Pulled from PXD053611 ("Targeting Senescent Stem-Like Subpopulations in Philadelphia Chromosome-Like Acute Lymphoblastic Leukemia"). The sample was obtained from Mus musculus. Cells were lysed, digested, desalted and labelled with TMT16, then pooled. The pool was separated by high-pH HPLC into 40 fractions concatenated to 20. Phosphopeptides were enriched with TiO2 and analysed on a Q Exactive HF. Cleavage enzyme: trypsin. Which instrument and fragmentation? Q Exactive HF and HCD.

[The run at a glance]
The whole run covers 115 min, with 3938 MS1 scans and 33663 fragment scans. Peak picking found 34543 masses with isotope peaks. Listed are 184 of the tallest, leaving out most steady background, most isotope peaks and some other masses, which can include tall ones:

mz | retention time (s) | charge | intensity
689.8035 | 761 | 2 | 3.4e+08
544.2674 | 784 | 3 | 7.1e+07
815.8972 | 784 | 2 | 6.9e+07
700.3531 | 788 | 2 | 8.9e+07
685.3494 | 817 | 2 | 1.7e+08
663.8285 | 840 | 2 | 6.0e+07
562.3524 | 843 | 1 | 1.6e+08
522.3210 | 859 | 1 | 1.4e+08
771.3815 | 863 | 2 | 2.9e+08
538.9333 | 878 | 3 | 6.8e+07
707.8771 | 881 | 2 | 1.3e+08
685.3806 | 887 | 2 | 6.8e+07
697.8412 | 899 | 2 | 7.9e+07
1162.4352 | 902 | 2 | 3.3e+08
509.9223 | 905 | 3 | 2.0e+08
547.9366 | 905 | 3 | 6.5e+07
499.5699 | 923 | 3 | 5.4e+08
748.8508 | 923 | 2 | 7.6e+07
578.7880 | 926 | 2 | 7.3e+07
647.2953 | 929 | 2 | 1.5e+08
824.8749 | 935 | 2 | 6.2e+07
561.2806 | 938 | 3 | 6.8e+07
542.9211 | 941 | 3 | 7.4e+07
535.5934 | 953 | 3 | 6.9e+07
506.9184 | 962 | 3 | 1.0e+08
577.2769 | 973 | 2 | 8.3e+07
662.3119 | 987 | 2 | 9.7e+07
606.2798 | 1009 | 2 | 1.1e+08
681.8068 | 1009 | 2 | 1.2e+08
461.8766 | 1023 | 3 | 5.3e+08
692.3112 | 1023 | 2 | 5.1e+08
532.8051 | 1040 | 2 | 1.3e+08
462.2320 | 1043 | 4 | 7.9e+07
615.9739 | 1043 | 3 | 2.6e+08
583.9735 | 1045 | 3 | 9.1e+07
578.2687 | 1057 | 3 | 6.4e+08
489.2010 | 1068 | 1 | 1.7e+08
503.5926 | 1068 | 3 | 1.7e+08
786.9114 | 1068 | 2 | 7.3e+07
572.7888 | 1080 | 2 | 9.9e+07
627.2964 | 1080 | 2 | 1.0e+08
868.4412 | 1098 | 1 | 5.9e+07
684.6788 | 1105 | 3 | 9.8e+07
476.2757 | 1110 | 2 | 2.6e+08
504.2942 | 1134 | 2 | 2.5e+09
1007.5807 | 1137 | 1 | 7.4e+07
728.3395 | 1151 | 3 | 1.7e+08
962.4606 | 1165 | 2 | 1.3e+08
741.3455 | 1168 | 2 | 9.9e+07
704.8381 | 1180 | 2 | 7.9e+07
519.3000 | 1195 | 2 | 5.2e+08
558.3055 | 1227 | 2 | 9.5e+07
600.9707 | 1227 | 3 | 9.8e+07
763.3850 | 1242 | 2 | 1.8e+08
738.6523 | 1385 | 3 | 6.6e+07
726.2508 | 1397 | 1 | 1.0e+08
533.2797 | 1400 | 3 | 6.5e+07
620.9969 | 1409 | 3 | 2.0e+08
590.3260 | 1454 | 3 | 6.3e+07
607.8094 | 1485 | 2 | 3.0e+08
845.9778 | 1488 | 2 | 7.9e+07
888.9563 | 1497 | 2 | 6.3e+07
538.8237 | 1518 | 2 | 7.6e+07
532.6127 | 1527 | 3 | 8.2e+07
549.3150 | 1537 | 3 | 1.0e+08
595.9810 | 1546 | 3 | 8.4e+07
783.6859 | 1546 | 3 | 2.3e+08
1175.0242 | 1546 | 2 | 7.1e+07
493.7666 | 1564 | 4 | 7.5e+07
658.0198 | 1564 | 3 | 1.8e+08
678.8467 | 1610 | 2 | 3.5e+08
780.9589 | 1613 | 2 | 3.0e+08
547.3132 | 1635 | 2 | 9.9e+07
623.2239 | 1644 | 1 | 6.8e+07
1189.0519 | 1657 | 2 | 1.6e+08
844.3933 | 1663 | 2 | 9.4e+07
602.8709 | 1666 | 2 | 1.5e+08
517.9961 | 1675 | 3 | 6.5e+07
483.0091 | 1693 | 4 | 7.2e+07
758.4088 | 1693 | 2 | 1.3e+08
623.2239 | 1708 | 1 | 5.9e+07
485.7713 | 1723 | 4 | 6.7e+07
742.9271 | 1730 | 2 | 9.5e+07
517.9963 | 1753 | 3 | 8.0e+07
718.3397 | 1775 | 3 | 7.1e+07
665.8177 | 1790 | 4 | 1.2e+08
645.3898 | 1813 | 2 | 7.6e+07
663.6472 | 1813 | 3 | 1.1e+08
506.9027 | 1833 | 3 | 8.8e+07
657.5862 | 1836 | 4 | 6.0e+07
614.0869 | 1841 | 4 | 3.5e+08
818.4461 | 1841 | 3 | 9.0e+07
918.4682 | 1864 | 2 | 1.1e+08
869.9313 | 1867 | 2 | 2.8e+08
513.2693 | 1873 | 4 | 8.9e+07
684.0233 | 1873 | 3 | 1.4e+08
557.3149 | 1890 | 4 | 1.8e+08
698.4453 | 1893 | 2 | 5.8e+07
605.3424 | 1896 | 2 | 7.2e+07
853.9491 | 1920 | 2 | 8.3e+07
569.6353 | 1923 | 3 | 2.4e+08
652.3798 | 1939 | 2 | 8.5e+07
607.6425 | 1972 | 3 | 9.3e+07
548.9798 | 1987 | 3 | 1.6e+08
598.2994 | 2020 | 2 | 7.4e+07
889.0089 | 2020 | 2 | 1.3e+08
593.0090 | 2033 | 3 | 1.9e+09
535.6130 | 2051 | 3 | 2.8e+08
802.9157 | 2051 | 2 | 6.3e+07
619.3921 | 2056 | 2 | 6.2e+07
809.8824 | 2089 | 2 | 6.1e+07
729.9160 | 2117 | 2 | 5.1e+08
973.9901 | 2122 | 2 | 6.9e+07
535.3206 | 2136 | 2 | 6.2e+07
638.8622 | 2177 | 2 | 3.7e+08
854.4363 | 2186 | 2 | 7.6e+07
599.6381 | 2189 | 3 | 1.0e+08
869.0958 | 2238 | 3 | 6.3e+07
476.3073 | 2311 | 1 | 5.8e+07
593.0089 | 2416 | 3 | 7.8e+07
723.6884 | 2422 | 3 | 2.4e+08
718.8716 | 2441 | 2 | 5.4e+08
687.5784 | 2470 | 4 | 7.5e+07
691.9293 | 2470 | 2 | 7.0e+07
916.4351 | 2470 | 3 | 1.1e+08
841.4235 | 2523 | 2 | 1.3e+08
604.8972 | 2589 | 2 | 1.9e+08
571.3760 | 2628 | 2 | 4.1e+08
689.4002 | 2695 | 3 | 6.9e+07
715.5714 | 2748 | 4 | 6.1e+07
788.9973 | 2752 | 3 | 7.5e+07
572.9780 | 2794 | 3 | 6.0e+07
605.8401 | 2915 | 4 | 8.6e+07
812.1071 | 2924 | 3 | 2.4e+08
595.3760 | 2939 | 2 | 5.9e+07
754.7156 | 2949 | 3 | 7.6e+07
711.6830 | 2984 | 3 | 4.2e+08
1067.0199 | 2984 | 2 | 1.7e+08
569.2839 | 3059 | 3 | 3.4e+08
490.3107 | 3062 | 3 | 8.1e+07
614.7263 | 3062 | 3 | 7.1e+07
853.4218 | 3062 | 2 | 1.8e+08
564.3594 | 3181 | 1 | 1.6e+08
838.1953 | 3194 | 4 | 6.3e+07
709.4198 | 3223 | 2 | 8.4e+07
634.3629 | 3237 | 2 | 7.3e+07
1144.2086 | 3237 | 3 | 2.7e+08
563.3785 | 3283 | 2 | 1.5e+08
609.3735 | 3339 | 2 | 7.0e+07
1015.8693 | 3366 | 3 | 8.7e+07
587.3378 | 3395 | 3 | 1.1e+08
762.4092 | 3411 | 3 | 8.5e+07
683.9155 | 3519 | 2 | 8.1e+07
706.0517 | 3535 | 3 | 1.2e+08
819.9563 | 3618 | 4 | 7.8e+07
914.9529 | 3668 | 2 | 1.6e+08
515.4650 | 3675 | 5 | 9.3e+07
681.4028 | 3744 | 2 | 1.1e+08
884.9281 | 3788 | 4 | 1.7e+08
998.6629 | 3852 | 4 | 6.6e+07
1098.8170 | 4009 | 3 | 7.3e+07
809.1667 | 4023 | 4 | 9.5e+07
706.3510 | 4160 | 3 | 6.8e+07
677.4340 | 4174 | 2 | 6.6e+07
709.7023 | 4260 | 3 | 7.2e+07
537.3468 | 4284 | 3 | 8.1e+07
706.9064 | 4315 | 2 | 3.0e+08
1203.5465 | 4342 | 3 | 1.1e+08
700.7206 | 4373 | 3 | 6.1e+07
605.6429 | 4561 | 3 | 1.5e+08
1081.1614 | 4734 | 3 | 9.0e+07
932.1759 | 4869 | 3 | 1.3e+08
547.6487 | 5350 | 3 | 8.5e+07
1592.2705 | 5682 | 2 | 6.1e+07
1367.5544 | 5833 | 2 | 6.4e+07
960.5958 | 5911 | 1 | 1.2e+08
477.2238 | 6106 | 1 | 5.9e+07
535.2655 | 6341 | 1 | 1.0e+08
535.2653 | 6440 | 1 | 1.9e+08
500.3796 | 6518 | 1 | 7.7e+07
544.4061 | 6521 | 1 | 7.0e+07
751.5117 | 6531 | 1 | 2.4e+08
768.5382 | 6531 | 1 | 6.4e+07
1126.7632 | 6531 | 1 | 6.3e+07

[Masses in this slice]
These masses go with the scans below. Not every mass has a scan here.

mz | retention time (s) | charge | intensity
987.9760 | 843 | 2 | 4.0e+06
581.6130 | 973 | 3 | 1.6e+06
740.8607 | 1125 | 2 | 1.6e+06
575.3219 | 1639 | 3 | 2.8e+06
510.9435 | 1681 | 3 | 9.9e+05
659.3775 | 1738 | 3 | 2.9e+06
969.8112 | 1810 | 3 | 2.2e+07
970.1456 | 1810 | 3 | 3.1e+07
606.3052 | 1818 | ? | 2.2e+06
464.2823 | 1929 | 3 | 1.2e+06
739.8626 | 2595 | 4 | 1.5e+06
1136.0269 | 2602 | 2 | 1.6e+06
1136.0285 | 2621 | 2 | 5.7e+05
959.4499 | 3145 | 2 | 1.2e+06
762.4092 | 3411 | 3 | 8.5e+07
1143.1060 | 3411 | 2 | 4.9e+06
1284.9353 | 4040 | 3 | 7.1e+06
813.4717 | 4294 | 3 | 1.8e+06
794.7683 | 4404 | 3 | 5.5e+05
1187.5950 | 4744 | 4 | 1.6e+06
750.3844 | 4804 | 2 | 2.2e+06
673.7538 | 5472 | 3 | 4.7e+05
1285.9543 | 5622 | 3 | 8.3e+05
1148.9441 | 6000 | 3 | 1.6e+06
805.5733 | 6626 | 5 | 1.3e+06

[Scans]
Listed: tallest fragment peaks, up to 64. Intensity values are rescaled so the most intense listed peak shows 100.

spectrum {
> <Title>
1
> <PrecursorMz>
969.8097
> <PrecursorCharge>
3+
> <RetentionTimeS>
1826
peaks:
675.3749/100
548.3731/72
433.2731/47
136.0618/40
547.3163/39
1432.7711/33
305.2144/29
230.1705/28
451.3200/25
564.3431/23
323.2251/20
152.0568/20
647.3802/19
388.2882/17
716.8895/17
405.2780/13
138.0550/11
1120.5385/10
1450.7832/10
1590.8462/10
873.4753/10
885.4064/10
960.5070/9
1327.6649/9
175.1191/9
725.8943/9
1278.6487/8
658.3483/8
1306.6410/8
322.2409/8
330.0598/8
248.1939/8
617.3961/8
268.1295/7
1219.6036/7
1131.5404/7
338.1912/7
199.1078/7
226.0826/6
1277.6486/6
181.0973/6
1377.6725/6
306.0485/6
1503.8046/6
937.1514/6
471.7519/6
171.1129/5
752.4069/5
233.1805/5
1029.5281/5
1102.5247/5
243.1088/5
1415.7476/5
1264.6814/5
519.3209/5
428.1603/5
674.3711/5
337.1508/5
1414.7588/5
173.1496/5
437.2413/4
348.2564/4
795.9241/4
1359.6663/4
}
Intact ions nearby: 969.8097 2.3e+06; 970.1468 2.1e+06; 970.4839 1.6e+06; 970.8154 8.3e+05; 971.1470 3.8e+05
Proposed sequence: [+304.2071]-QNQPTSC[+57.0215]VSAPASSETSRS[+79.9663]PK[+304.2071]
Estimated probability: 80%
Competing matches: [+304.2071]-QNQPTSC[+57.0215]VSAPASSETS[+79.9663]RSPK[+304.2071], 10%
Peak identities, assuming the first:
y1	451.3200
y2	548.3731
b1	433.2731
b2	547.3163
b3	675.3749
b5	873.4753
b6	960.5070
b7	1120.5385
b8	1219.6036
b9	1306.6410
b10	1377.6725
y3-H3PO4	617.3961
y9-H3PO4	1264.6814
y11-H3PO4	1432.7711
y11-H3PO4++	716.8895
y12-H3PO4	1503.8046
y12-H3PO4++	752.4069
y13-H3PO4	1590.8462
y13-H3PO4++	795.9241
b3-NH3	658.3483
b7-H2O	1102.5247
b10-H2O	1359.6663
b19-H3PO4++	1131.5404
a1	405.2780
a2	519.3209
a3	647.3802
a9	1278.6487
precursor-H3PO4+++	937.1514
int. PT-CO	171.1129
int. PT-H2O	181.0973
int. PT	199.1078
int. NQ	243.1088
cleaved tag	305.2144

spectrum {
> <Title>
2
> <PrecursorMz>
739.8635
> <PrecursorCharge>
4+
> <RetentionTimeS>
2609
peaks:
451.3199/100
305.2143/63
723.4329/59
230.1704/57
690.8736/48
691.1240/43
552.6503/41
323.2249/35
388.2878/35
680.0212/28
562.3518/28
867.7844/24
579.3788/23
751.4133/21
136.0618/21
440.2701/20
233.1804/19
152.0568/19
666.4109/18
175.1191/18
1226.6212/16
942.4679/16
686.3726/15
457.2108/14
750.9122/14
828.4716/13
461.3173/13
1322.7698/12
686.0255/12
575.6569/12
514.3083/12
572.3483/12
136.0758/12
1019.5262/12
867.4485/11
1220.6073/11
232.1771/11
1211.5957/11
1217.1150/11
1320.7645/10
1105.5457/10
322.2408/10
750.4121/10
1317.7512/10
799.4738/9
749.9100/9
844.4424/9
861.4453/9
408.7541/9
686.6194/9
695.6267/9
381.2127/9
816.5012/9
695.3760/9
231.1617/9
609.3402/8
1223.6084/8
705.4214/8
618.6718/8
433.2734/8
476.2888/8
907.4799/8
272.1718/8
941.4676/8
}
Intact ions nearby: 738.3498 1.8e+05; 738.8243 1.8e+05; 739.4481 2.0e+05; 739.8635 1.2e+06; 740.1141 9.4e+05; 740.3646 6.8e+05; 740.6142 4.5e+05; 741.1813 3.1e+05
Proposed sequence: [+304.2071]-RQINYK[+304.2071]EDS[+79.9663]ES[+79.9663]DGSQK[+304.2071]
Estimated probability: 95%
Peak identities:
y1	451.3199
y2	579.3788
y3	666.4109
y4	723.4329
b1	461.3173
b1++	231.1617
b4	816.5012
b4++	408.7541
b7+++	514.3083
b8++	828.4716
b8+++	552.6503
y2-NH3	562.3518
y4-H2O	705.4214
y6-H3PO4	907.4799
b2-NH3	572.3483
b4-NH3	799.4738
imm. Y	136.0758
cleaved tag	305.2143

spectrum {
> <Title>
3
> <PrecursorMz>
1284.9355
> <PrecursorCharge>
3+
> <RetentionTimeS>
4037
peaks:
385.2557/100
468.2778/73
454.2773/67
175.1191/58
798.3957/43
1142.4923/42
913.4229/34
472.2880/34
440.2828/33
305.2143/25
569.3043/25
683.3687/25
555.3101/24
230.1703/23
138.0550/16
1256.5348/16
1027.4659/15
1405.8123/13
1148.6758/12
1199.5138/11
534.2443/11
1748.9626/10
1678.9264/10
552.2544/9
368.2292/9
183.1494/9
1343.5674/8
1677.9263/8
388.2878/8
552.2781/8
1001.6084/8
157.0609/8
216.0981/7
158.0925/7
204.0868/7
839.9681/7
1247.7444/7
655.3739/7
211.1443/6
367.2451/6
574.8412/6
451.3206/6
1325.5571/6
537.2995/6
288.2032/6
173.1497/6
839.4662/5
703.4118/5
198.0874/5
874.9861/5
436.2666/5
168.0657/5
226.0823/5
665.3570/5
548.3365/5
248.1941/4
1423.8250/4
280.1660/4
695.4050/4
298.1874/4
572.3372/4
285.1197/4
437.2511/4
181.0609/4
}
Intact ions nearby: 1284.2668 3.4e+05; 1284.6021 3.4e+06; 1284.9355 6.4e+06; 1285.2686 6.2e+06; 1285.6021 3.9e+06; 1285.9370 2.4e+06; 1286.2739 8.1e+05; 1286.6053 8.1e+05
Proposed sequence: [+304.2071]-YSQDDNDGGSSSSGASSVAGSQGTVFK[+304.2071]DS[+79.9663]PLR isolated at M+1
Estimated probability: 99%
Peak identities:
y1	175.1191
y2	288.2032
y3	385.2557
y4	552.2544
b1	468.2778
b2	555.3101
b3	683.3687
b4	798.3957
b5	913.4229
b6	1027.4659
b7	1142.4923
b8	1199.5138
b9	1256.5348
b10	1343.5674
y1-NH3	158.0925
y3-H2O	367.2451
y3-NH3	368.2292
y4-H3PO4	454.2773
y4-H2O	534.2443
y5-H3PO4	569.3043
y6-H3PO4	1001.6084
y7-H3PO4	1148.6758
y7-H3PO4++	574.8412
y8-H3PO4	1247.7444
y10-H3PO4	1405.8123
y10-H3PO4++	703.4118
y13-H3PO4	1677.9263
y13-H3PO4++	839.4662
y14-H3PO4	1748.9626
y14-H3PO4++	874.9861
b2-H2O	537.2995
b3-H2O	665.3570
b10-H2O	1325.5571
a1	440.2828
a3	655.3739
int. PL-CO	183.1494
int. SQ-H2O	198.0874
int. PL	211.1443
int. SQ	216.0981
int. K[+304.2071]D	548.3365
int. FK[+304.2071]D	695.4050
cleaved tag	305.2143
y13-H3PO4++ iso1	839.9681
y13-H3PO4 iso1	1678.9264

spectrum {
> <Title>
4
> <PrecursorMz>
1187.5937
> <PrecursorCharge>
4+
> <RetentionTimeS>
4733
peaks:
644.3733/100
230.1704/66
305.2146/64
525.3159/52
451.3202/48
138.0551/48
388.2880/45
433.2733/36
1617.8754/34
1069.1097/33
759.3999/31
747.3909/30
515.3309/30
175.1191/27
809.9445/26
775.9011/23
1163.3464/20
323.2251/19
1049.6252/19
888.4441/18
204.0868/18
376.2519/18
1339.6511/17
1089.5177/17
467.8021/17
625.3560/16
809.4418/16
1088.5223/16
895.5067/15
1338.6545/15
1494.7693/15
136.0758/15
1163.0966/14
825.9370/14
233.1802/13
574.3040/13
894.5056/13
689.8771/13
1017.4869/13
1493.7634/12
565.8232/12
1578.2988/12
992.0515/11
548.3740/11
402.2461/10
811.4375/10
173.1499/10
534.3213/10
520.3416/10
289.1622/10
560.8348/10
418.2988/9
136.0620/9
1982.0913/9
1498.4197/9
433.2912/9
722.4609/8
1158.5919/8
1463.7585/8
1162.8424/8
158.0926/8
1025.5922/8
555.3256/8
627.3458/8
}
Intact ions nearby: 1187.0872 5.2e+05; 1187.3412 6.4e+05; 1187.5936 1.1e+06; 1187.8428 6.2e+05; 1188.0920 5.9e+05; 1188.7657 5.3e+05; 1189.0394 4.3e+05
Proposed sequence: [+304.2071]-QK[+304.2071]S[+79.9663]DAEEDGVTGSQDEEDSK[+304.2071]PK[+304.2071]AEEDEILNR isolated at M+2
Estimated probability: 95%
Peak identities:
y1	175.1191
y2	289.1622
y3	402.2461
y4	515.3309
y5	644.3733
y6	759.3999
y7	888.4441
y8	1017.4869
y9	1088.5223
y11	1617.8754
y11++	809.4418
y12++	1025.5922
y13++	1069.1097
b1	433.2733
b2++	433.2912
b4++	574.3040
y1-NH3	158.0926
y5-NH3	627.3458
b3-H3PO4++	467.8021
b4-H3PO4	1049.6252
b4-H3PO4++	525.3159
b5-H3PO4++	560.8348
b6-H3PO4++	625.3560
b7-H3PO4++	689.8771
b8-H3PO4	1493.7634
b8-H3PO4++	747.3909
b9-H3PO4++	775.9011
int. SK[+304.2071]	520.3416
cleaved tag	305.2146
y11++ iso1	809.9445
y9 iso1	1089.5177
b8-H3PO4 iso1	1494.7693

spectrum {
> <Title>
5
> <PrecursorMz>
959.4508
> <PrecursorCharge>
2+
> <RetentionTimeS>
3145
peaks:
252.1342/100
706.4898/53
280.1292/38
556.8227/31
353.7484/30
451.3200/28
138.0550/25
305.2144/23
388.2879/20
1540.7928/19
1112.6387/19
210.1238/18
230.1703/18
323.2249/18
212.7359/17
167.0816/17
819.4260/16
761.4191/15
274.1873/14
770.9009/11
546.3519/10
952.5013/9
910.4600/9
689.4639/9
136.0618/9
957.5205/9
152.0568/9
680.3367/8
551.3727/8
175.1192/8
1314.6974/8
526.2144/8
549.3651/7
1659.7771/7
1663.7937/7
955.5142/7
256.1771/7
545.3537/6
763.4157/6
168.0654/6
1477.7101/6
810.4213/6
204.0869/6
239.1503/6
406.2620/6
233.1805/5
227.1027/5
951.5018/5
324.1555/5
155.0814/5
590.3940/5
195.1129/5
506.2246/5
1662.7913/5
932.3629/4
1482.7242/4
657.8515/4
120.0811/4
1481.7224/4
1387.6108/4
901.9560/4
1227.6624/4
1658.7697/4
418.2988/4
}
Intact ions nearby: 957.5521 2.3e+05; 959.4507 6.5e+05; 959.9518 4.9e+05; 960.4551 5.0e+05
Proposed sequence: [+42.0106]-AS[+79.9663]PPDTDGFSDVRK[+304.2071]
Estimated probability: 90%
Peak identities:
y1	451.3200
y3	706.4898
y7	1112.6387
y7++	556.8227
y8	1227.6624
y11	1540.7928
y11++	770.9009
y12++	819.4260
y2-NH3	590.3940
y3-NH3	689.4639
y12-H2O++	810.4213
b3-H3PO4	280.1292
precursor-H3PO4++	910.4600
int. PPDTD	526.2144
imm. F	120.0811
cleaved tag	305.2144

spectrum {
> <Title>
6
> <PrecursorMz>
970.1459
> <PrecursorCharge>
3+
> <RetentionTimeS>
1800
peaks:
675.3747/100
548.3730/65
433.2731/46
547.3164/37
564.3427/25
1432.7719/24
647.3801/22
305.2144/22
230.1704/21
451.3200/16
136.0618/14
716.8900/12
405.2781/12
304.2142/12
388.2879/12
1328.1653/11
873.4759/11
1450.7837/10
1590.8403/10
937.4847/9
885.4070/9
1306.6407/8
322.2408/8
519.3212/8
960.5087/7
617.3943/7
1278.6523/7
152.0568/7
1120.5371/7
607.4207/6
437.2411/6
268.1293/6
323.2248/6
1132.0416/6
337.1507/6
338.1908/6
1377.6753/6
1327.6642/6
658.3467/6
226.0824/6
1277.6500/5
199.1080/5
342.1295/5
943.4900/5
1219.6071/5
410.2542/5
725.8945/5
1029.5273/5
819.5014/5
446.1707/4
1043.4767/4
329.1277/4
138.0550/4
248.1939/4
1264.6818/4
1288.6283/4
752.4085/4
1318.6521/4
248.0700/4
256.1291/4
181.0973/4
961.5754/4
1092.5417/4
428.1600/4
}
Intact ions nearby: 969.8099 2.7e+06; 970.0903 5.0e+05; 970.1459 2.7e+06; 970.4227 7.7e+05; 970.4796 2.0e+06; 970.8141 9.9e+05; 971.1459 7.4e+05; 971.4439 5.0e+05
Proposed sequence: [+304.2071]-QNQPTSC[+57.0215]VSAPASSETSRS[+79.9663]PK[+304.2071] isolated at M+1
Estimated probability: 80%
Competing matches: [+304.2071]-QNQPTSC[+57.0215]VSAPASSETS[+79.9663]RSPK[+304.2071] isolated at M+1, 10%
Peak identities, assuming the first:
y1	451.3200
y2	548.3730
b1	433.2731
b2	547.3164
b3	675.3747
b5	873.4759
b6	960.5087
b7	1120.5371
b8	1219.6071
b9	1306.6407
b10	1377.6753
y3-H3PO4	617.3943
y6-H3PO4	961.5754
y9-H3PO4	1264.6818
y11-H3PO4	1432.7719
y11-H3PO4++	716.8900
y12-H3PO4++	752.4085
y13-H3PO4	1590.8403
b3-NH3	658.3467
b9-H2O	1288.6283
a1	405.2781
a2	519.3212
a3	647.3801
a7	1092.5417
a9	1278.6523
int. PT-H2O	181.0973
int. PT	199.1080
int. SC[+57.0215]	248.0700
int. SAP	256.1291
int. PTSC[+57.0215]	446.1707
cleaved tag	305.2144

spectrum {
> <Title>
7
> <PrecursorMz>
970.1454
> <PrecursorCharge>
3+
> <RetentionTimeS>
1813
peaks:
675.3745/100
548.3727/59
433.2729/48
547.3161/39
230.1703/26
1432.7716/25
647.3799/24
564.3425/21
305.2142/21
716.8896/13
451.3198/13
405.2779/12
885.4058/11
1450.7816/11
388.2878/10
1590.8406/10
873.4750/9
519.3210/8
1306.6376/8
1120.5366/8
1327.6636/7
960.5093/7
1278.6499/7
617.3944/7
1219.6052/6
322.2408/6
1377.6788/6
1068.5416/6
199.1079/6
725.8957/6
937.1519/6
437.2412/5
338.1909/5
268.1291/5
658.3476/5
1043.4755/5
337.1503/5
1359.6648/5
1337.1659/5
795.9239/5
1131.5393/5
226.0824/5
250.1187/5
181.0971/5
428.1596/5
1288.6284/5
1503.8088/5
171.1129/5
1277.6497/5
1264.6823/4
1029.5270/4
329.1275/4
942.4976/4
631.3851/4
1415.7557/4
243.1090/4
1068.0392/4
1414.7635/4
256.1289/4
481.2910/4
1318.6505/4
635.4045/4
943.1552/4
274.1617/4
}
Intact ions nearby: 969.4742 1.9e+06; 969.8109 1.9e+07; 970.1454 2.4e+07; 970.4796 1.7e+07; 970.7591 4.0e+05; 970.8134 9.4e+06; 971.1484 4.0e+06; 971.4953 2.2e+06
Proposed sequence: [+304.2071]-QNQPTSC[+57.0215]VSAPASSETS[+79.9663]RSPK[+304.2071] isolated at M+1
Estimated probability: 40%
Competing matches: [+304.2071]-QNQPTSC[+57.0215]VSAPASSETSRS[+79.9663]PK[+304.2071] isolated at M+1, 30%; [+304.2071]-QNQPTSC[+57.0215]VSAPASSET[+79.9663]SRSPK[+304.2071] isolated at M+1, 25%
Peak identities, assuming the first:
y1	451.3198
y2	548.3727
y3	635.4045
b1	433.2729
b2	547.3161
b3	675.3745
b5	873.4750
b6	960.5093
b7	1120.5366
b8	1219.6052
b9	1306.6376
b10	1377.6788
y3-H2O	617.3944
y6-H3PO4++	481.2910
y9-H3PO4	1264.6823
y11-H3PO4	1432.7716
y11-H3PO4++	716.8896
y12-H3PO4	1503.8088
y13-H3PO4	1590.8406
y13-H3PO4++	795.9239
y18-H3PO4++	1068.0392
b3-NH3	658.3476
b6-H2O	942.4976
b9-H2O	1288.6284
b10-H2O	1359.6648
b19-H3PO4++	1131.5393
a1	405.2779
a2	519.3210
a3	647.3799
a9	1278.6499
precursor-H3PO4+++	937.1519
int. PT-CO	171.1129
int. PT-H2O	181.0971
int. PT	199.1079
int. NQ	243.1090
int. SAP	256.1289
cleaved tag	305.2142
y18-H3PO4++ iso1	1068.5416

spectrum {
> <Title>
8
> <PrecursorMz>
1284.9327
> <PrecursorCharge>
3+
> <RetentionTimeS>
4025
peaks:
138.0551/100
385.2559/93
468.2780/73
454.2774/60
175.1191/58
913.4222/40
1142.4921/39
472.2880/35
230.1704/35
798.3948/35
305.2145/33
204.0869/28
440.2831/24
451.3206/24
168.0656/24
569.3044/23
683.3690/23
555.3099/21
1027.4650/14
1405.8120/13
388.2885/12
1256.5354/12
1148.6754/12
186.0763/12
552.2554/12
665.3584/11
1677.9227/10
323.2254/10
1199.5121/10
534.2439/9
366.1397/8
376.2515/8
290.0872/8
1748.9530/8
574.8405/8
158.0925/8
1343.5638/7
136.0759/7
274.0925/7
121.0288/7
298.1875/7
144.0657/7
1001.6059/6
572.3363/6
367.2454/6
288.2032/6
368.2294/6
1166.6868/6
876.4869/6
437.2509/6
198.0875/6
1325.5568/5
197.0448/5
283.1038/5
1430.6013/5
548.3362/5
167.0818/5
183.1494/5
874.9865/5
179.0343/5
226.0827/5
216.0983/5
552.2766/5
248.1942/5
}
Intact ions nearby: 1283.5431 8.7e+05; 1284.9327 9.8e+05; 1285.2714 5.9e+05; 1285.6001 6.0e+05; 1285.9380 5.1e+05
Proposed sequence: [+304.2071]-YSQDDNDGGSSSSGASSVAGSQGTVFK[+304.2071]DS[+79.9663]PLR isolated at M+1
Estimated probability: 99%
Peak identities:
y1	175.1191
y2	288.2032
y3	385.2559
y4	552.2554
b1	468.2780
b2	555.3099
b3	683.3690
b4	798.3948
b5	913.4222
b6	1027.4650
b7	1142.4921
b8	1199.5121
b9	1256.5354
b10	1343.5638
b11	1430.6013
y1-NH3	158.0925
y3-H2O	367.2454
y3-NH3	368.2294
y4-H3PO4	454.2774
y4-H2O	534.2439
y5-H3PO4	569.3044
y6-H3PO4	1001.6059
y7-H3PO4	1148.6754
y7-H3PO4++	574.8405
y10-H3PO4	1405.8120
y13-H3PO4	1677.9227
y14-H3PO4	1748.9530
y14-H3PO4++	874.9865
b3-H2O	665.3584
b10-H2O	1325.5568
a1	440.2831
int. SQ-H2O	198.0875
int. SQ	216.0983
int. K[+304.2071]D	548.3362
imm. Y	136.0759
cleaved tag	305.2145

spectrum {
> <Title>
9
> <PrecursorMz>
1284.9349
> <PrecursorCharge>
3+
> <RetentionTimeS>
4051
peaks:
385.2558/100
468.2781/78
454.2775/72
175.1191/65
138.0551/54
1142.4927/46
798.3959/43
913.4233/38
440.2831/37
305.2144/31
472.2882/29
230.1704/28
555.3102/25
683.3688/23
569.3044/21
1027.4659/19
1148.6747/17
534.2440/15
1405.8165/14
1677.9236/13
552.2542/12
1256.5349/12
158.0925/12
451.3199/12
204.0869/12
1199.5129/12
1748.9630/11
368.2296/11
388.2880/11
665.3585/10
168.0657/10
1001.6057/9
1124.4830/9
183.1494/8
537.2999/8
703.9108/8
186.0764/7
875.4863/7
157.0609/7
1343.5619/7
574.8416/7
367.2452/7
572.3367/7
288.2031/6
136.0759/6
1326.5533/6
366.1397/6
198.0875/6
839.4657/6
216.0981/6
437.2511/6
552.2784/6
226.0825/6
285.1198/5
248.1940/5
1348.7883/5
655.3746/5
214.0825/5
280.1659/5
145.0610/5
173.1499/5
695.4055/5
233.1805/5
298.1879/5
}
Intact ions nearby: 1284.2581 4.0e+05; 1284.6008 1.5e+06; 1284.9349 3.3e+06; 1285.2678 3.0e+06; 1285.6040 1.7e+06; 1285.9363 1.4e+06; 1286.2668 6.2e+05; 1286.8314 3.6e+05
Proposed sequence: [+304.2071]-YSQDDNDGGSSSSGASSVAGSQGTVFK[+304.2071]DS[+79.9663]PLR isolated at M+1
Estimated probability: 99%
Peak identities:
y1	175.1191
y2	288.2031
y3	385.2558
y4	552.2542
b1	468.2781
b2	555.3102
b3	683.3688
b4	798.3959
b5	913.4233
b6	1027.4659
b7	1142.4927
b8	1199.5129
b9	1256.5349
b10	1343.5619
y1-NH3	158.0925
y3-H2O	367.2452
y3-NH3	368.2296
y4-H3PO4	454.2775
y4-H2O	534.2440
y5-H3PO4	569.3044
y6-H3PO4	1001.6057
y7-H3PO4	1148.6747
y7-H3PO4++	574.8416
y9-H3PO4	1348.7883
y10-H3PO4	1405.8165
y13-H3PO4	1677.9236
y13-H3PO4++	839.4657
y14-H3PO4	1748.9630
b2-H2O	537.2999
b3-H2O	665.3585
b7-H2O	1124.4830
b10-NH3	1326.5533
a1	440.2831
a3	655.3746
int. GS	145.0610
int. SQ-H2O	198.0875
int. SQ	216.0981
int. FK[+304.2071]D	695.4055
imm. Y	136.0759
cleaved tag	305.2144

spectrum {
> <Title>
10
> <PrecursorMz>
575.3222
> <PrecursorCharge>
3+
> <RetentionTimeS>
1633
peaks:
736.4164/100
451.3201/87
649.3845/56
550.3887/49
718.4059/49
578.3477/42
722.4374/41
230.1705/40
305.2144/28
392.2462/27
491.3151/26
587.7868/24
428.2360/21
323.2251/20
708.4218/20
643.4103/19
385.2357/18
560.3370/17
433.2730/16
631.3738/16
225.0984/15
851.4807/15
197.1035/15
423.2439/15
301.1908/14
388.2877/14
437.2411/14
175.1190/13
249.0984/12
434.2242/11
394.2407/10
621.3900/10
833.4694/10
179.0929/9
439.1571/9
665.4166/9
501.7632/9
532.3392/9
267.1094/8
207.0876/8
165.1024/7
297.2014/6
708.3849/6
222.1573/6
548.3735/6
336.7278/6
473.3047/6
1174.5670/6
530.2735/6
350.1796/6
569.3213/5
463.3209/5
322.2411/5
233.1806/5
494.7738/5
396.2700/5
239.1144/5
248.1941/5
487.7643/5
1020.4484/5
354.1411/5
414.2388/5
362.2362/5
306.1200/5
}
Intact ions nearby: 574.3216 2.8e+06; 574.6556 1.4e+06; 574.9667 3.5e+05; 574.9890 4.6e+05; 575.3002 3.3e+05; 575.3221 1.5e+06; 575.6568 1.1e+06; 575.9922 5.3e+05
Proposed sequence: [+304.2071]-SVSASHEGDVK[+304.2071]
Estimated probability: 99%
Peak identities:
y1	451.3201
y2	550.3887
y3	665.4166
y4	722.4374
y5	851.4807
y6++	494.7738
b1	392.2462
b2	491.3151
b3	578.3477
b4	649.3845
b5	736.4164
b6++	437.2411
b7++	501.7632
b8++	530.2735
b9	1174.5670
b9++	587.7868
y5-H2O	833.4694
b2-H2O	473.3047
b3-H2O	560.3370
b4-H2O	631.3738
b5-H2O	718.4059
b6-H2O++	428.2360
a2	463.3209
a4	621.3900
a5	708.4218
precursor-H2O+++	569.3213
int. SH-CO	197.1035
int. SH-H2O	207.0876
int. SH	225.0984
int. HE-CO	239.1144
int. HE-H2O	249.0984
int. HE	267.1094
int. SHE	354.1411
int. HEGD	439.1571
cleaved tag	305.2144

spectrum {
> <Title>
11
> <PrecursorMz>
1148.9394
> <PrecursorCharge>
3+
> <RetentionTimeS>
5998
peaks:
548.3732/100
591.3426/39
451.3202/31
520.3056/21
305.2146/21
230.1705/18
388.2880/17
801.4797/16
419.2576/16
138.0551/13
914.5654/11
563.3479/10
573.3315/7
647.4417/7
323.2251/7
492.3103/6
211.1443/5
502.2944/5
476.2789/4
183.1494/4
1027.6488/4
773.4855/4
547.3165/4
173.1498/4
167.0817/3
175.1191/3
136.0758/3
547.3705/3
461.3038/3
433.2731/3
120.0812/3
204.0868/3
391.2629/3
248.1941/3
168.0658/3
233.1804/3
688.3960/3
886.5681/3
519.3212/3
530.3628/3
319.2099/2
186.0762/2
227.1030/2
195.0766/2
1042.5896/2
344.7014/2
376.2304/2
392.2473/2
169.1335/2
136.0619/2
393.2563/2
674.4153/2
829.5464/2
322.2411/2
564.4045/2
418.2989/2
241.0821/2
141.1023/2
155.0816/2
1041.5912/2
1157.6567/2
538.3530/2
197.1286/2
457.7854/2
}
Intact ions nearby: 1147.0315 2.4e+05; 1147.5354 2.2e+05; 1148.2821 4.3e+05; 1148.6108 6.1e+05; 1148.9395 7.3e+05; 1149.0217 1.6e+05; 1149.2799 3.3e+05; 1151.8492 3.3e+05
Proposed sequence: unidentified

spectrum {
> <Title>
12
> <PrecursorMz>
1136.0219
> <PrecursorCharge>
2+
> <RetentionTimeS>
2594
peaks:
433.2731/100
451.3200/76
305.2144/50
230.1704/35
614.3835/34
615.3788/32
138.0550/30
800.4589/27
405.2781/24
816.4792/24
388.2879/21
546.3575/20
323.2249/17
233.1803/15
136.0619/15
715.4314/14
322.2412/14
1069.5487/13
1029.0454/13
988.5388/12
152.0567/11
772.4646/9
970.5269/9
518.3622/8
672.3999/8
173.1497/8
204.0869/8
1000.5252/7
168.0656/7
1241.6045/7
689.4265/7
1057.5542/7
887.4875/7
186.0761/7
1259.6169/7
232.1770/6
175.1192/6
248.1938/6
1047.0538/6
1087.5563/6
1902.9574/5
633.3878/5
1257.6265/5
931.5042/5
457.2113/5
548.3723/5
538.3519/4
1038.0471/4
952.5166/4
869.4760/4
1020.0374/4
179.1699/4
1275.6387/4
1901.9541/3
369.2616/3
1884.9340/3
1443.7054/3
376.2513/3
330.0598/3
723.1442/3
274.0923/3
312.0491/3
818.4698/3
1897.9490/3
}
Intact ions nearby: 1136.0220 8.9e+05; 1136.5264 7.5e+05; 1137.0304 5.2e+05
Proposed sequence: [+304.2071]-QLS[+79.9663]GQSTSS[+79.9663]DTTYK[+304.2071]
Estimated probability: 55%
Competing matches: [+304.2071]-QLSGQS[+79.9663]TSS[+79.9663]DTTYK[+304.2071], 25%; [+304.2071]-QLSGQST[+79.9663]SS[+79.9663]DTTYK[+304.2071], 5%; [+304.2071]-QLS[+79.9663]GQSTS[+79.9663]SDTTYK[+304.2071], 5%
Peak identities, assuming the first:
y1	451.3200
y2	614.3835
y3	715.4314
y4	816.4792
y5	931.5042
b1	433.2731
b2	546.3575
y6-H3PO4	1000.5252
y7-H3PO4	1087.5563
y9-H3PO4	1275.6387
b3-H3PO4	615.3788
b4-H3PO4	672.3999
b5-H3PO4	800.4589
b6-H3PO4	887.4875
b7-H3PO4	988.5388
a1	405.2781
a2	518.3622
cleaved tag	305.2144

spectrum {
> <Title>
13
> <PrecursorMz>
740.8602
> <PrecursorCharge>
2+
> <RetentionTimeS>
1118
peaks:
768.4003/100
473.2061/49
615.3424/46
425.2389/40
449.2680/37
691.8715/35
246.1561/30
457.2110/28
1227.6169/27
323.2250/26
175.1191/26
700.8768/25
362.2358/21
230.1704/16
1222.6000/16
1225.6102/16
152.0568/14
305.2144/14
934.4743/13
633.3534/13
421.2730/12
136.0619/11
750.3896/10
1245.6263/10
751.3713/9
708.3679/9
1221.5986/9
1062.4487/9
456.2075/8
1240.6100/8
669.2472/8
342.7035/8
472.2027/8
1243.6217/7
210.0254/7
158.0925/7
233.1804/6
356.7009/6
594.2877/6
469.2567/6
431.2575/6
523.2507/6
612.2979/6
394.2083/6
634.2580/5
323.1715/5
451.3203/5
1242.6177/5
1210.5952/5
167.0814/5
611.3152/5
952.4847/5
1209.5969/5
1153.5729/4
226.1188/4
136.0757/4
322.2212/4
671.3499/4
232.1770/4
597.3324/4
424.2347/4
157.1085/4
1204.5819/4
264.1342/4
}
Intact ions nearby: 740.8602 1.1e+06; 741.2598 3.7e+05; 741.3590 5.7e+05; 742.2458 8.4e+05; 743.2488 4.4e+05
Proposed sequence: [+304.2071]-GSPS[+79.9663]PPQAEAR
Estimated probability: 98%
Peak identities:
y1	175.1191
y2	246.1561
y6	671.3499
y7	768.4003
b1	362.2358
b2	449.2680
y1-H2O	157.1085
y1-NH3	158.0925
y7-H2O	750.3896
y7-NH3	751.3713
y9-H3PO4	934.4743
b2-H2O	431.2575
b4-H3PO4	615.3424
a2	421.2730
precursor-H3PO4++	691.8715
int. PQ	226.1188
int. PPQ	323.1715
int. PPQA	394.2083
int. PPQAE	523.2507
int. PPQAEA	594.2877
cleaved tag	305.2144

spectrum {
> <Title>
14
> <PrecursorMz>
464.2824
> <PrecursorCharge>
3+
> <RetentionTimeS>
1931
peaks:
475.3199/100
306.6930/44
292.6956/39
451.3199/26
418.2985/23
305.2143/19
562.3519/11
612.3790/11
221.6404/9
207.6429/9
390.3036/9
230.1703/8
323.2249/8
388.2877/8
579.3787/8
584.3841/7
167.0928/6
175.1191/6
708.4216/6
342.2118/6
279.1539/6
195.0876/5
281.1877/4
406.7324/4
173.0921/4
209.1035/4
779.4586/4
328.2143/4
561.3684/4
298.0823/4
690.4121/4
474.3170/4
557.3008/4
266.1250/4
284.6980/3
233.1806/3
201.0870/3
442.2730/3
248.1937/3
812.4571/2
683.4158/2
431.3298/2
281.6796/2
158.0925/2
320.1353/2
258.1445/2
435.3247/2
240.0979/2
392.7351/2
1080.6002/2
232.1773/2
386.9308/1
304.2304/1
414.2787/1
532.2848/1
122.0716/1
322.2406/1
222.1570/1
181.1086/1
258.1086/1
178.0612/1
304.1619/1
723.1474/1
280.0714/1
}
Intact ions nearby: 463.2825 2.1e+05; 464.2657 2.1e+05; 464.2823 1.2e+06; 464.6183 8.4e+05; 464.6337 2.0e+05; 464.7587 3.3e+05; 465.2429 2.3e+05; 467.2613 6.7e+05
Proposed sequence: [+304.2071]-LGHAEQK[+304.2071]
Estimated probability: 99%
Peak identities:
y1	451.3199
y2	579.3787
y3	708.4216
y4	779.4586
b1	418.2985
b2	475.3199
b3	612.3790
b3++	306.6930
b4	683.4158
b4++	342.2118
b5	812.4571
b5++	406.7324
y2-H2O	561.3684
y2-NH3	562.3519
y2-NH3++	281.6796
y3-H2O	690.4121
a1	390.3036
a3	584.3841
int. GH-CO	167.0928
int. AE-CO	173.0921
int. HA-CO	181.1086
int. GH	195.0876
int. AE	201.0870
int. HA	209.1035
int. EQ-H2O	240.0979
int. EQ	258.1086
int. GHA	266.1250
cleaved tag	305.2143

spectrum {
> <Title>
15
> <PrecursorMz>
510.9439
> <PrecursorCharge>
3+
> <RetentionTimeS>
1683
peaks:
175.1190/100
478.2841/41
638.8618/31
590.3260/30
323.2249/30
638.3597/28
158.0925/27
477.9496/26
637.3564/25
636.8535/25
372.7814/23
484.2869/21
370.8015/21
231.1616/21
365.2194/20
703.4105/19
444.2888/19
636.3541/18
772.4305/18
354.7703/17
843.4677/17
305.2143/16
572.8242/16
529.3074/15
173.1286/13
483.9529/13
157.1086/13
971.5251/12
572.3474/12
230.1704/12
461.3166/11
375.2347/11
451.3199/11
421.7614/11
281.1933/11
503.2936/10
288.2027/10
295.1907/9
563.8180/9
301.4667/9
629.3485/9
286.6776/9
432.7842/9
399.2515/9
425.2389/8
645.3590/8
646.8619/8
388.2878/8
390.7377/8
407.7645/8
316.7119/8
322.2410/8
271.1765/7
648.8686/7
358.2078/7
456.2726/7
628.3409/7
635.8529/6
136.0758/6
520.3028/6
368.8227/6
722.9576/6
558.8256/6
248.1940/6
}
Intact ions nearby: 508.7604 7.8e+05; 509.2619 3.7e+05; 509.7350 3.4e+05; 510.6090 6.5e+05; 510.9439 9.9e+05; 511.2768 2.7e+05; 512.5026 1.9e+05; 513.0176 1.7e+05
Proposed sequence: [+304.2071]-RQAS[+79.9663]LSQSIR isolated at M+1
Estimated probability: 99%
Peak identities:
y1	175.1190
y2	288.2027
y3	375.2347
y4	503.2936
y5	590.3260
y6	703.4105
b1	461.3166
b1++	231.1616
b2++	295.1907
y1-H2O	157.1086
y1-NH3	158.0925
y2-NH3	271.1765
y3-NH3	358.2078
y7-H3PO4	772.4305
y8-H3PO4	843.4677
y9-H3PO4	971.5251
b2-NH3	572.3474
b2-NH3++	286.6776
b4-H3PO4++	365.2194
b5-H3PO4++	421.7614
b7-H3PO4++	529.3074
b8-H3PO4++	572.8242
precursor-H3PO4+++	477.9496
cleaved tag	305.2143
precursor-H3PO4+++ iso1	478.2841

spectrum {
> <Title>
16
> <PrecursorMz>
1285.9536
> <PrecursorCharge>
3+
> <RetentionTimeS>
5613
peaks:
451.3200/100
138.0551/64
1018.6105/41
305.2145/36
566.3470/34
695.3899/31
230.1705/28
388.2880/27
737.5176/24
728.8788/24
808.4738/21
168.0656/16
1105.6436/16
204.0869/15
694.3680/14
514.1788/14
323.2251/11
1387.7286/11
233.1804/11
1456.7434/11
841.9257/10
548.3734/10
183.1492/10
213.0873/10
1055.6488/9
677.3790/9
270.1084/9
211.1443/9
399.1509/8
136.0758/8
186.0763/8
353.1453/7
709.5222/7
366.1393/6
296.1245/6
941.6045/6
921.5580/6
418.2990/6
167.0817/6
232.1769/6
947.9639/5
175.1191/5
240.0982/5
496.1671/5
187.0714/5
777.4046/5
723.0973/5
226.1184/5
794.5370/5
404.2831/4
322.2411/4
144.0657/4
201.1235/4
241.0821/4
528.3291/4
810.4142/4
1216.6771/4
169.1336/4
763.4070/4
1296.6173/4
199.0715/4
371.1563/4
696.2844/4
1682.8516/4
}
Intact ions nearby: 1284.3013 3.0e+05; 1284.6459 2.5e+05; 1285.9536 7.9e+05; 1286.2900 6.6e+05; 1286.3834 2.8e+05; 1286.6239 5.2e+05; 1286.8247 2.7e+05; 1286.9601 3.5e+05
Proposed sequence: [+304.2071]-K[+304.2071]GFNGC[+57.0215]DS[+79.9663]PEPDGEDSLEQSPLLEDK[+304.2071]
Estimated probability: 99%
Peak identities:
y1	451.3200
y2	566.3470
y3	695.3899
y4	808.4738
y5	921.5580
y6	1018.6105
y7	1105.6436
b1	737.5176
b2	794.5370
b3	941.6045
b4	1055.6488
b4++	528.3291
b7	1387.7286
b7++	694.3680
y3-H2O	677.3790
y8-NH3	1216.6771
b8-H3PO4	1456.7434
b8-H3PO4++	728.8788
b9-H3PO4++	777.4046
b10-H3PO4	1682.8516
b10-H3PO4++	841.9257
b12-H3PO4++	947.9639
a1	709.5222
int. PL-CO	183.1492
int. GE	187.0714
int. SL	201.1235
int. PL	211.1443
int. PD	213.0873
int. PDG	270.1084
int. EPDG	399.1509
int. PDGED	514.1788
cleaved tag	305.2145

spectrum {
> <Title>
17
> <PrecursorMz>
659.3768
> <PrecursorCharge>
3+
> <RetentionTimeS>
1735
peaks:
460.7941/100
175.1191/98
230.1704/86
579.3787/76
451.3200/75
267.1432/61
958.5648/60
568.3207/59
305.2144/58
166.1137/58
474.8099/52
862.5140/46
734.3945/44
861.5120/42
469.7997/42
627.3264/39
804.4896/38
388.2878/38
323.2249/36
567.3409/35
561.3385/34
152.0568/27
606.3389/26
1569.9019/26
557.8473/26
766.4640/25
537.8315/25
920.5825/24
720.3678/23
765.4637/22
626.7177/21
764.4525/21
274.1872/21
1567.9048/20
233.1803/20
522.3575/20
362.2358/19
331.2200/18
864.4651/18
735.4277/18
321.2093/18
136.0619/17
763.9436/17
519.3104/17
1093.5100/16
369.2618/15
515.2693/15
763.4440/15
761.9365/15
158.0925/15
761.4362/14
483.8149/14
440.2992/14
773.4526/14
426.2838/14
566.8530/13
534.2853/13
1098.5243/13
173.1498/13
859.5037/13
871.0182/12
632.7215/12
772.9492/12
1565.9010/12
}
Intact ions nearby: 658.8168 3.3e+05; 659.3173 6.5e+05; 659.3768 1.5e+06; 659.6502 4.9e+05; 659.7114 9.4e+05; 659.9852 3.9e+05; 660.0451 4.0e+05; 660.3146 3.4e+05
Proposed sequence: [+304.2071]-GK[+304.2071]GS[+79.9663]PGPQGAK[+304.2071]
Estimated probability: 99%
Peak identities:
y1	451.3200
y2	522.3575
y3	579.3787
y5	804.4896
y6	861.5120
y7	958.5648
b1	362.2358
b3++	426.2838
b4-H3PO4	920.5825
b4-H3PO4++	460.7941
b6-H3PO4++	537.8315
precursor-H3PO4+++	626.7177
cleaved tag	305.2144
y6 iso1	862.5140

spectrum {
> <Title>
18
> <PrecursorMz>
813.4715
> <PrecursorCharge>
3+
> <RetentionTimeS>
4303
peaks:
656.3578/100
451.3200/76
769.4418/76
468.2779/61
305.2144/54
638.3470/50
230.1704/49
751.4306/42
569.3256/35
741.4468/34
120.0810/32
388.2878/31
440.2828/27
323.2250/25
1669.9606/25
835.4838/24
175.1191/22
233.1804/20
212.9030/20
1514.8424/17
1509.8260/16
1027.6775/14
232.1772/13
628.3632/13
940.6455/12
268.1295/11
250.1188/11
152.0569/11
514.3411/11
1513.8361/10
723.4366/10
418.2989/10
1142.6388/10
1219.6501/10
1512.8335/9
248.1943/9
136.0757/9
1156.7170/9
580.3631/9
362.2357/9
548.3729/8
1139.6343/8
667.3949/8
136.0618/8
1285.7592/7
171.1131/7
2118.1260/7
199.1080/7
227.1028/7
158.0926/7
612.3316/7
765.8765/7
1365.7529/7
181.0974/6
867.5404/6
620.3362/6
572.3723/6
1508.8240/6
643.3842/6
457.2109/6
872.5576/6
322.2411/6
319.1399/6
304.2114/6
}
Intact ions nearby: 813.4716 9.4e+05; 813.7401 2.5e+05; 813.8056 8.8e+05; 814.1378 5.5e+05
Proposed sequence: [+304.2071]-YTSIPTSVEESGK[+304.2071]K[+304.2071]
Estimated probability: 99%
Peak identities:
y1	451.3200
y3	940.6455
y4	1027.6775
y4++	514.3411
y5	1156.7170
y6	1285.7592
y6++	643.3842
y10	1669.9606
y10++	835.4838
b1	468.2779
b2	569.3256
b3	656.3578
b4	769.4418
b3-H2O	638.3470
b4-H2O	751.4306
a1	440.2828
a3	628.3632
a4	741.4468
int. PT-CO	171.1131
int. PT-H2O	181.0974
int. PT	199.1080
imm. Y	136.0757
cleaved tag	305.2144

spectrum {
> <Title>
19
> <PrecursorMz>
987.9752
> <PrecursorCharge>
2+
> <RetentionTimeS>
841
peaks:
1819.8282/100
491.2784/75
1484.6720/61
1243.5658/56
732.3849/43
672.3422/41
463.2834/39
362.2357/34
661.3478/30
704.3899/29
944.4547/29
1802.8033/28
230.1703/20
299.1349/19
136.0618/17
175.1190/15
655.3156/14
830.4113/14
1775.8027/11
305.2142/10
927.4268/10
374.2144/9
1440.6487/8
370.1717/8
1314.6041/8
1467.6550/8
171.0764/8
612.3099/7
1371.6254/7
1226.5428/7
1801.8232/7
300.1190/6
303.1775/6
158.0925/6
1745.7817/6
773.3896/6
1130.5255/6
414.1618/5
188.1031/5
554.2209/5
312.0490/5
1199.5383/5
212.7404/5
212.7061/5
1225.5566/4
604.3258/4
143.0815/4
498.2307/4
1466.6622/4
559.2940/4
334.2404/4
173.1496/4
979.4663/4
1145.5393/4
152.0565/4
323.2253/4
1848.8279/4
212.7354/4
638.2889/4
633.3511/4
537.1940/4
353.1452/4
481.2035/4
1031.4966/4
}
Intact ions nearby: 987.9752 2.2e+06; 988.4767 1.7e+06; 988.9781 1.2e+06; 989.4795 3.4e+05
Proposed sequence: [+304.2071]-GEP[+15.9949]GAP[+15.9949]GENGTP[+15.9949]GQAGAR
Estimated probability: 90%
Peak identities:
y1	175.1190
y3	303.1775
y4	374.2144
y6	559.2940
y7	672.3422
y8	773.3896
y9	830.4113
y10	944.4547
y12	1130.5255
y13	1243.5658
y14	1314.6041
y15	1371.6254
y16	1484.6720
b1	362.2357
b2	491.2784
b3	604.3258
b4	661.3478
b5	732.3849
b8	1031.4966
b9	1145.5393
y1-NH3	158.0925
y7-NH3	655.3156
y10-NH3	927.4268
y13-H2O	1225.5566
y13-NH3	1226.5428
y16-H2O	1466.6622
y16-NH3	1467.6550
a1	334.2404
a2	463.2834
a4	633.3511
a5	704.3899
precursor-NH3++	979.4663
int. P[+15.9949]G-CO	143.0815
int. P[+15.9949]G	171.0764
int. P[+15.9949]GQ	299.1349
int. EP[+15.9949]G	300.1190
int. P[+15.9949]GQA	370.1717
int. P[+15.9949]GEN	414.1618
int. P[+15.9949]GQAGA	498.2307
cleaved tag	305.2142

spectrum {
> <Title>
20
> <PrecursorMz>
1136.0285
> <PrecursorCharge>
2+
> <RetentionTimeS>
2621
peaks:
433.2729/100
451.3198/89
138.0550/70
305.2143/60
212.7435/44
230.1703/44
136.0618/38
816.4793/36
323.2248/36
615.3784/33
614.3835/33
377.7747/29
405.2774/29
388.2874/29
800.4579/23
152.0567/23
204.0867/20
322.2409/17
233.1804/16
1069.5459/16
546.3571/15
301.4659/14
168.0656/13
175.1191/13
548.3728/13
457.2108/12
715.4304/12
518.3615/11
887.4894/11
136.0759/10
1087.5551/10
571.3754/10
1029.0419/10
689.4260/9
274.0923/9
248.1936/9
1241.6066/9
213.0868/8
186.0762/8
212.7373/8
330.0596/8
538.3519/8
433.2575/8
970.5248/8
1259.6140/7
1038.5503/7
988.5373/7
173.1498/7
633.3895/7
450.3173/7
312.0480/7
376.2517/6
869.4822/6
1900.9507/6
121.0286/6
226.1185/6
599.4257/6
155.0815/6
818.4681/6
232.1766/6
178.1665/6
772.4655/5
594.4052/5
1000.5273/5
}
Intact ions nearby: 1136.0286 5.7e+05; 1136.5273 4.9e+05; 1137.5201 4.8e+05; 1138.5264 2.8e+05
Proposed sequence: [+304.2071]-QLSGQS[+79.9663]TSS[+79.9663]DTTYK[+304.2071]
Estimated probability: 55%
Competing matches: [+304.2071]-QLSGQST[+79.9663]SS[+79.9663]DTTYK[+304.2071], 20%; [+304.2071]-QLSGQS[+79.9663]TS[+79.9663]SDTTYK[+304.2071], 15%; [+304.2071]-QLSGQST[+79.9663]S[+79.9663]SDTTYK[+304.2071], 5%
Peak identities, assuming the first:
y1	451.3198
y2	614.3835
y3	715.4304
y4	816.4793
b1	433.2729
b2	546.3571
b3	633.3895
b5	818.4681
y6-H3PO4	1000.5273
y7-H3PO4	1087.5551
b3-H2O	615.3784
b5-H2O	800.4579
b6-H3PO4	887.4894
b7-H3PO4	988.5373
a1	405.2774
a2	518.3615
imm. Y	136.0759
cleaved tag	305.2143

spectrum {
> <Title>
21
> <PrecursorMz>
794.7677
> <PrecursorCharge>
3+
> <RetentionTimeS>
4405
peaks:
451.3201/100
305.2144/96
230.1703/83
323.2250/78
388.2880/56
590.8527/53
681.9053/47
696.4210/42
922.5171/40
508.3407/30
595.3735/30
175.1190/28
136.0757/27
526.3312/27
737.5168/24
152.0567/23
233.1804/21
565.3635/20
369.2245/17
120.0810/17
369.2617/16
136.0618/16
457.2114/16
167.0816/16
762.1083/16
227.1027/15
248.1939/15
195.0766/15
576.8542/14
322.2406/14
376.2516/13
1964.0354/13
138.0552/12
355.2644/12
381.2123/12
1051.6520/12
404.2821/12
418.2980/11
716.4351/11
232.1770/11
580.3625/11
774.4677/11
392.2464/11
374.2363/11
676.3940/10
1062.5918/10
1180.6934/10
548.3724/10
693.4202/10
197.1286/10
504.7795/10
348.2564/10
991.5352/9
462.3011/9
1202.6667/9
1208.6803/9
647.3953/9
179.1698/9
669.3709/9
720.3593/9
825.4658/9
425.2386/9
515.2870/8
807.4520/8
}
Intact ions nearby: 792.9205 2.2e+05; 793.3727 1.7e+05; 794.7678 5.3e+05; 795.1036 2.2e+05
Proposed sequence: [+304.2071]-K[+304.2071]WQELS[+79.9663]PETSGK[+304.2071]
Estimated probability: 99%
Peak identities:
y1	451.3201
y2	508.3407
y3	595.3735
y4	696.4210
y5	825.4658
y6	922.5171
b1	737.5168
b1++	369.2617
b2++	462.3011
b3	1051.6520
b3++	526.3312
b4	1180.6934
b4++	590.8527
b5++	647.3953
y5-H2O	807.4520
y7-H3PO4	991.5352
b6-H3PO4++	681.9053
precursor-H3PO4+++	762.1083
cleaved tag	305.2144

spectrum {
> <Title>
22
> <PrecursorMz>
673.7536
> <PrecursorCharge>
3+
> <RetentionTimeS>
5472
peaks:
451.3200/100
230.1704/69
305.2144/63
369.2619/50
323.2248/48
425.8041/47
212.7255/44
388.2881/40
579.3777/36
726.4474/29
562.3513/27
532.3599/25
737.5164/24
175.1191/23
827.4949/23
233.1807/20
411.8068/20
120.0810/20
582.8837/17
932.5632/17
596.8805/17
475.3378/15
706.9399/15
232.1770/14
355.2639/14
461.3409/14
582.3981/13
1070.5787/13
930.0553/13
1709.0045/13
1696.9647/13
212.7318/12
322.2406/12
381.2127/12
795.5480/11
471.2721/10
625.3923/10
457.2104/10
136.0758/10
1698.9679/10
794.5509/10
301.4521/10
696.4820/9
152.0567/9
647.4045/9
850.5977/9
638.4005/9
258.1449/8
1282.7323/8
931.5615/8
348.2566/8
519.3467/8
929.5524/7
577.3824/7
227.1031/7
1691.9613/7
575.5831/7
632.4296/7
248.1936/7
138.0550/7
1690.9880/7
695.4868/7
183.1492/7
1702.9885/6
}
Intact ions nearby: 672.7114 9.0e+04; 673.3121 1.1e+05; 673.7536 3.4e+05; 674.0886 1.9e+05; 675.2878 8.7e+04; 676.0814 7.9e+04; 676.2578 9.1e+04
Proposed sequence: [+304.2071]-K[+304.2071]LVNETFQK[+304.2071]
Estimated probability: 99%
Peak identities:
y1	451.3200
y2	579.3777
y3	726.4474
y4	827.4949
y6	1070.5787
y8	1282.7323
b1	737.5164
b1++	369.2619
b2	850.5977
b2++	425.8041
b3++	475.3378
b4++	532.3599
b5++	596.8805
b6++	647.4045
y2-NH3	562.3513
b6-H2O++	638.4005
imm. F	120.0810
cleaved tag	305.2144

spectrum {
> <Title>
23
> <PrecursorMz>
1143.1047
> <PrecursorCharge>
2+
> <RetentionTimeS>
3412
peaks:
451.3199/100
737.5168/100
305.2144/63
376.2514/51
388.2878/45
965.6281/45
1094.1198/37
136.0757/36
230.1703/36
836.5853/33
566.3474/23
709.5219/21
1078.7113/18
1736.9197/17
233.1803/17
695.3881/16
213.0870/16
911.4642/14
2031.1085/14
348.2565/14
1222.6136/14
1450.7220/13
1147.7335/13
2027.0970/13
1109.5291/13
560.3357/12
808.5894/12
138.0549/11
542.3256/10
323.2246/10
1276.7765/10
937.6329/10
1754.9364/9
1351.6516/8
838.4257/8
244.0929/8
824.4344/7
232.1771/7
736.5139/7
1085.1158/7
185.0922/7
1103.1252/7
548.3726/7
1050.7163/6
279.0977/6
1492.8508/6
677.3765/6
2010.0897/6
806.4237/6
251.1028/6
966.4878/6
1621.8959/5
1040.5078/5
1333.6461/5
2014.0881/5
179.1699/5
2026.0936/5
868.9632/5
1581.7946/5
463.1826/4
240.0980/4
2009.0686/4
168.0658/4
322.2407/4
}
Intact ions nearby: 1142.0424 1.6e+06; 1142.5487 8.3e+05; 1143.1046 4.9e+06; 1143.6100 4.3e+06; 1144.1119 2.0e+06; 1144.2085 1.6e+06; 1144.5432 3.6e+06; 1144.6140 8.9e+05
Proposed sequence: [+304.2071]-K[+304.2071]VELS[+79.9663]ESEEDK[+304.2071]
Estimated probability: 99%
Peak identities:
y1	451.3199
y2	566.3474
y3	695.3881
y4	824.4344
y5	911.4642
y6	1040.5078
b1	737.5168
b2	836.5853
b3	965.6281
b4	1078.7113
y3-H2O	677.3765
y4-H2O	806.4237
y7-H3PO4	1109.5291
y8-H3PO4	1222.6136
y9-H3PO4	1351.6516
y10-H3PO4	1450.7220
b5-H3PO4	1147.7335
b6-H3PO4	1276.7765
b8-H3PO4	1492.8508
b9-H3PO4	1621.8959
b10-H3PO4	1736.9197
b10-H3PO4++	868.9632
a1	709.5219
a2	808.5894
a3	937.6329
a4	1050.7163
precursor-H3PO4++	1094.1198
cleaved tag	305.2144

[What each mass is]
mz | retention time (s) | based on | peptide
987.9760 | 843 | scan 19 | [+304.2071]-GEP[+15.9949]GAP[+15.9949]GENGTP[+15.9949]GQAGAR
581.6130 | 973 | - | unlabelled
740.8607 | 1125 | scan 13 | [+304.2071]-GSPS[+79.9663]PPQAEAR
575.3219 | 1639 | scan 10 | [+304.2071]-SVSASHEGDVK[+304.2071]
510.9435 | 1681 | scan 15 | [+304.2071]-RQAS[+79.9663]LSQSIR isolated at M+1
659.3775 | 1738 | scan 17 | [+304.2071]-GK[+304.2071]GS[+79.9663]PGPQGAK[+304.2071]
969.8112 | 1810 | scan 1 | [+304.2071]-QNQPTSC[+57.0215]VSAPASSETSRS[+79.9663]PK[+304.2071] (site uncertain)
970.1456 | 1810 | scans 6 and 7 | [+304.2071]-QNQPTSC[+57.0215]VSAPASSETSRS[+79.9663]PK[+304.2071] isolated at M+1 (site uncertain)
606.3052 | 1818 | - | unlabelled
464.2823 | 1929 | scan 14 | [+304.2071]-LGHAEQK[+304.2071]
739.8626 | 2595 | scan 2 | [+304.2071]-RQINYK[+304.2071]EDS[+79.9663]ES[+79.9663]DGSQK[+304.2071]
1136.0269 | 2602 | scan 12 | [+304.2071]-QLS[+79.9663]GQSTSS[+79.9663]DTTYK[+304.2071] (site uncertain)
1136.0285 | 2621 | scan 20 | [+304.2071]-QLSGQS[+79.9663]TSS[+79.9663]DTTYK[+304.2071] (site uncertain)
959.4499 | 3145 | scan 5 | [+42.0106]-AS[+79.9663]PPDTDGFSDVRK[+304.2071]
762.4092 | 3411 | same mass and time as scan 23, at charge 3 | [+304.2071]-K[+304.2071]VELS[+79.9663]ESEEDK[+304.2071]
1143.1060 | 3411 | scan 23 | [+304.2071]-K[+304.2071]VELS[+79.9663]ESEEDK[+304.2071]
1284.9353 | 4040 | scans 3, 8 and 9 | [+304.2071]-YSQDDNDGGSSSSGASSVAGSQGTVFK[+304.2071]DS[+79.9663]PLR isolated at M+1
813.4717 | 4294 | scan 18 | [+304.2071]-YTSIPTSVEESGK[+304.2071]K[+304.2071]
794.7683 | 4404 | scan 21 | [+304.2071]-K[+304.2071]WQELS[+79.9663]PETSGK[+304.2071]
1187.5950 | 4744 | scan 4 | [+304.2071]-QK[+304.2071]S[+79.9663]DAEEDGVTGSQDEEDSK[+304.2071]PK[+304.2071]AEEDEILNR isolated at M+2
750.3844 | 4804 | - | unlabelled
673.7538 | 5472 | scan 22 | [+304.2071]-K[+304.2071]LVNETFQK[+304.2071]
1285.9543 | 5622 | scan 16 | [+304.2071]-K[+304.2071]GFNGC[+57.0215]DS[+79.9663]PEPDGEDSLEQSPLLEDK[+304.2071]
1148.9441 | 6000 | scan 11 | unlabelled
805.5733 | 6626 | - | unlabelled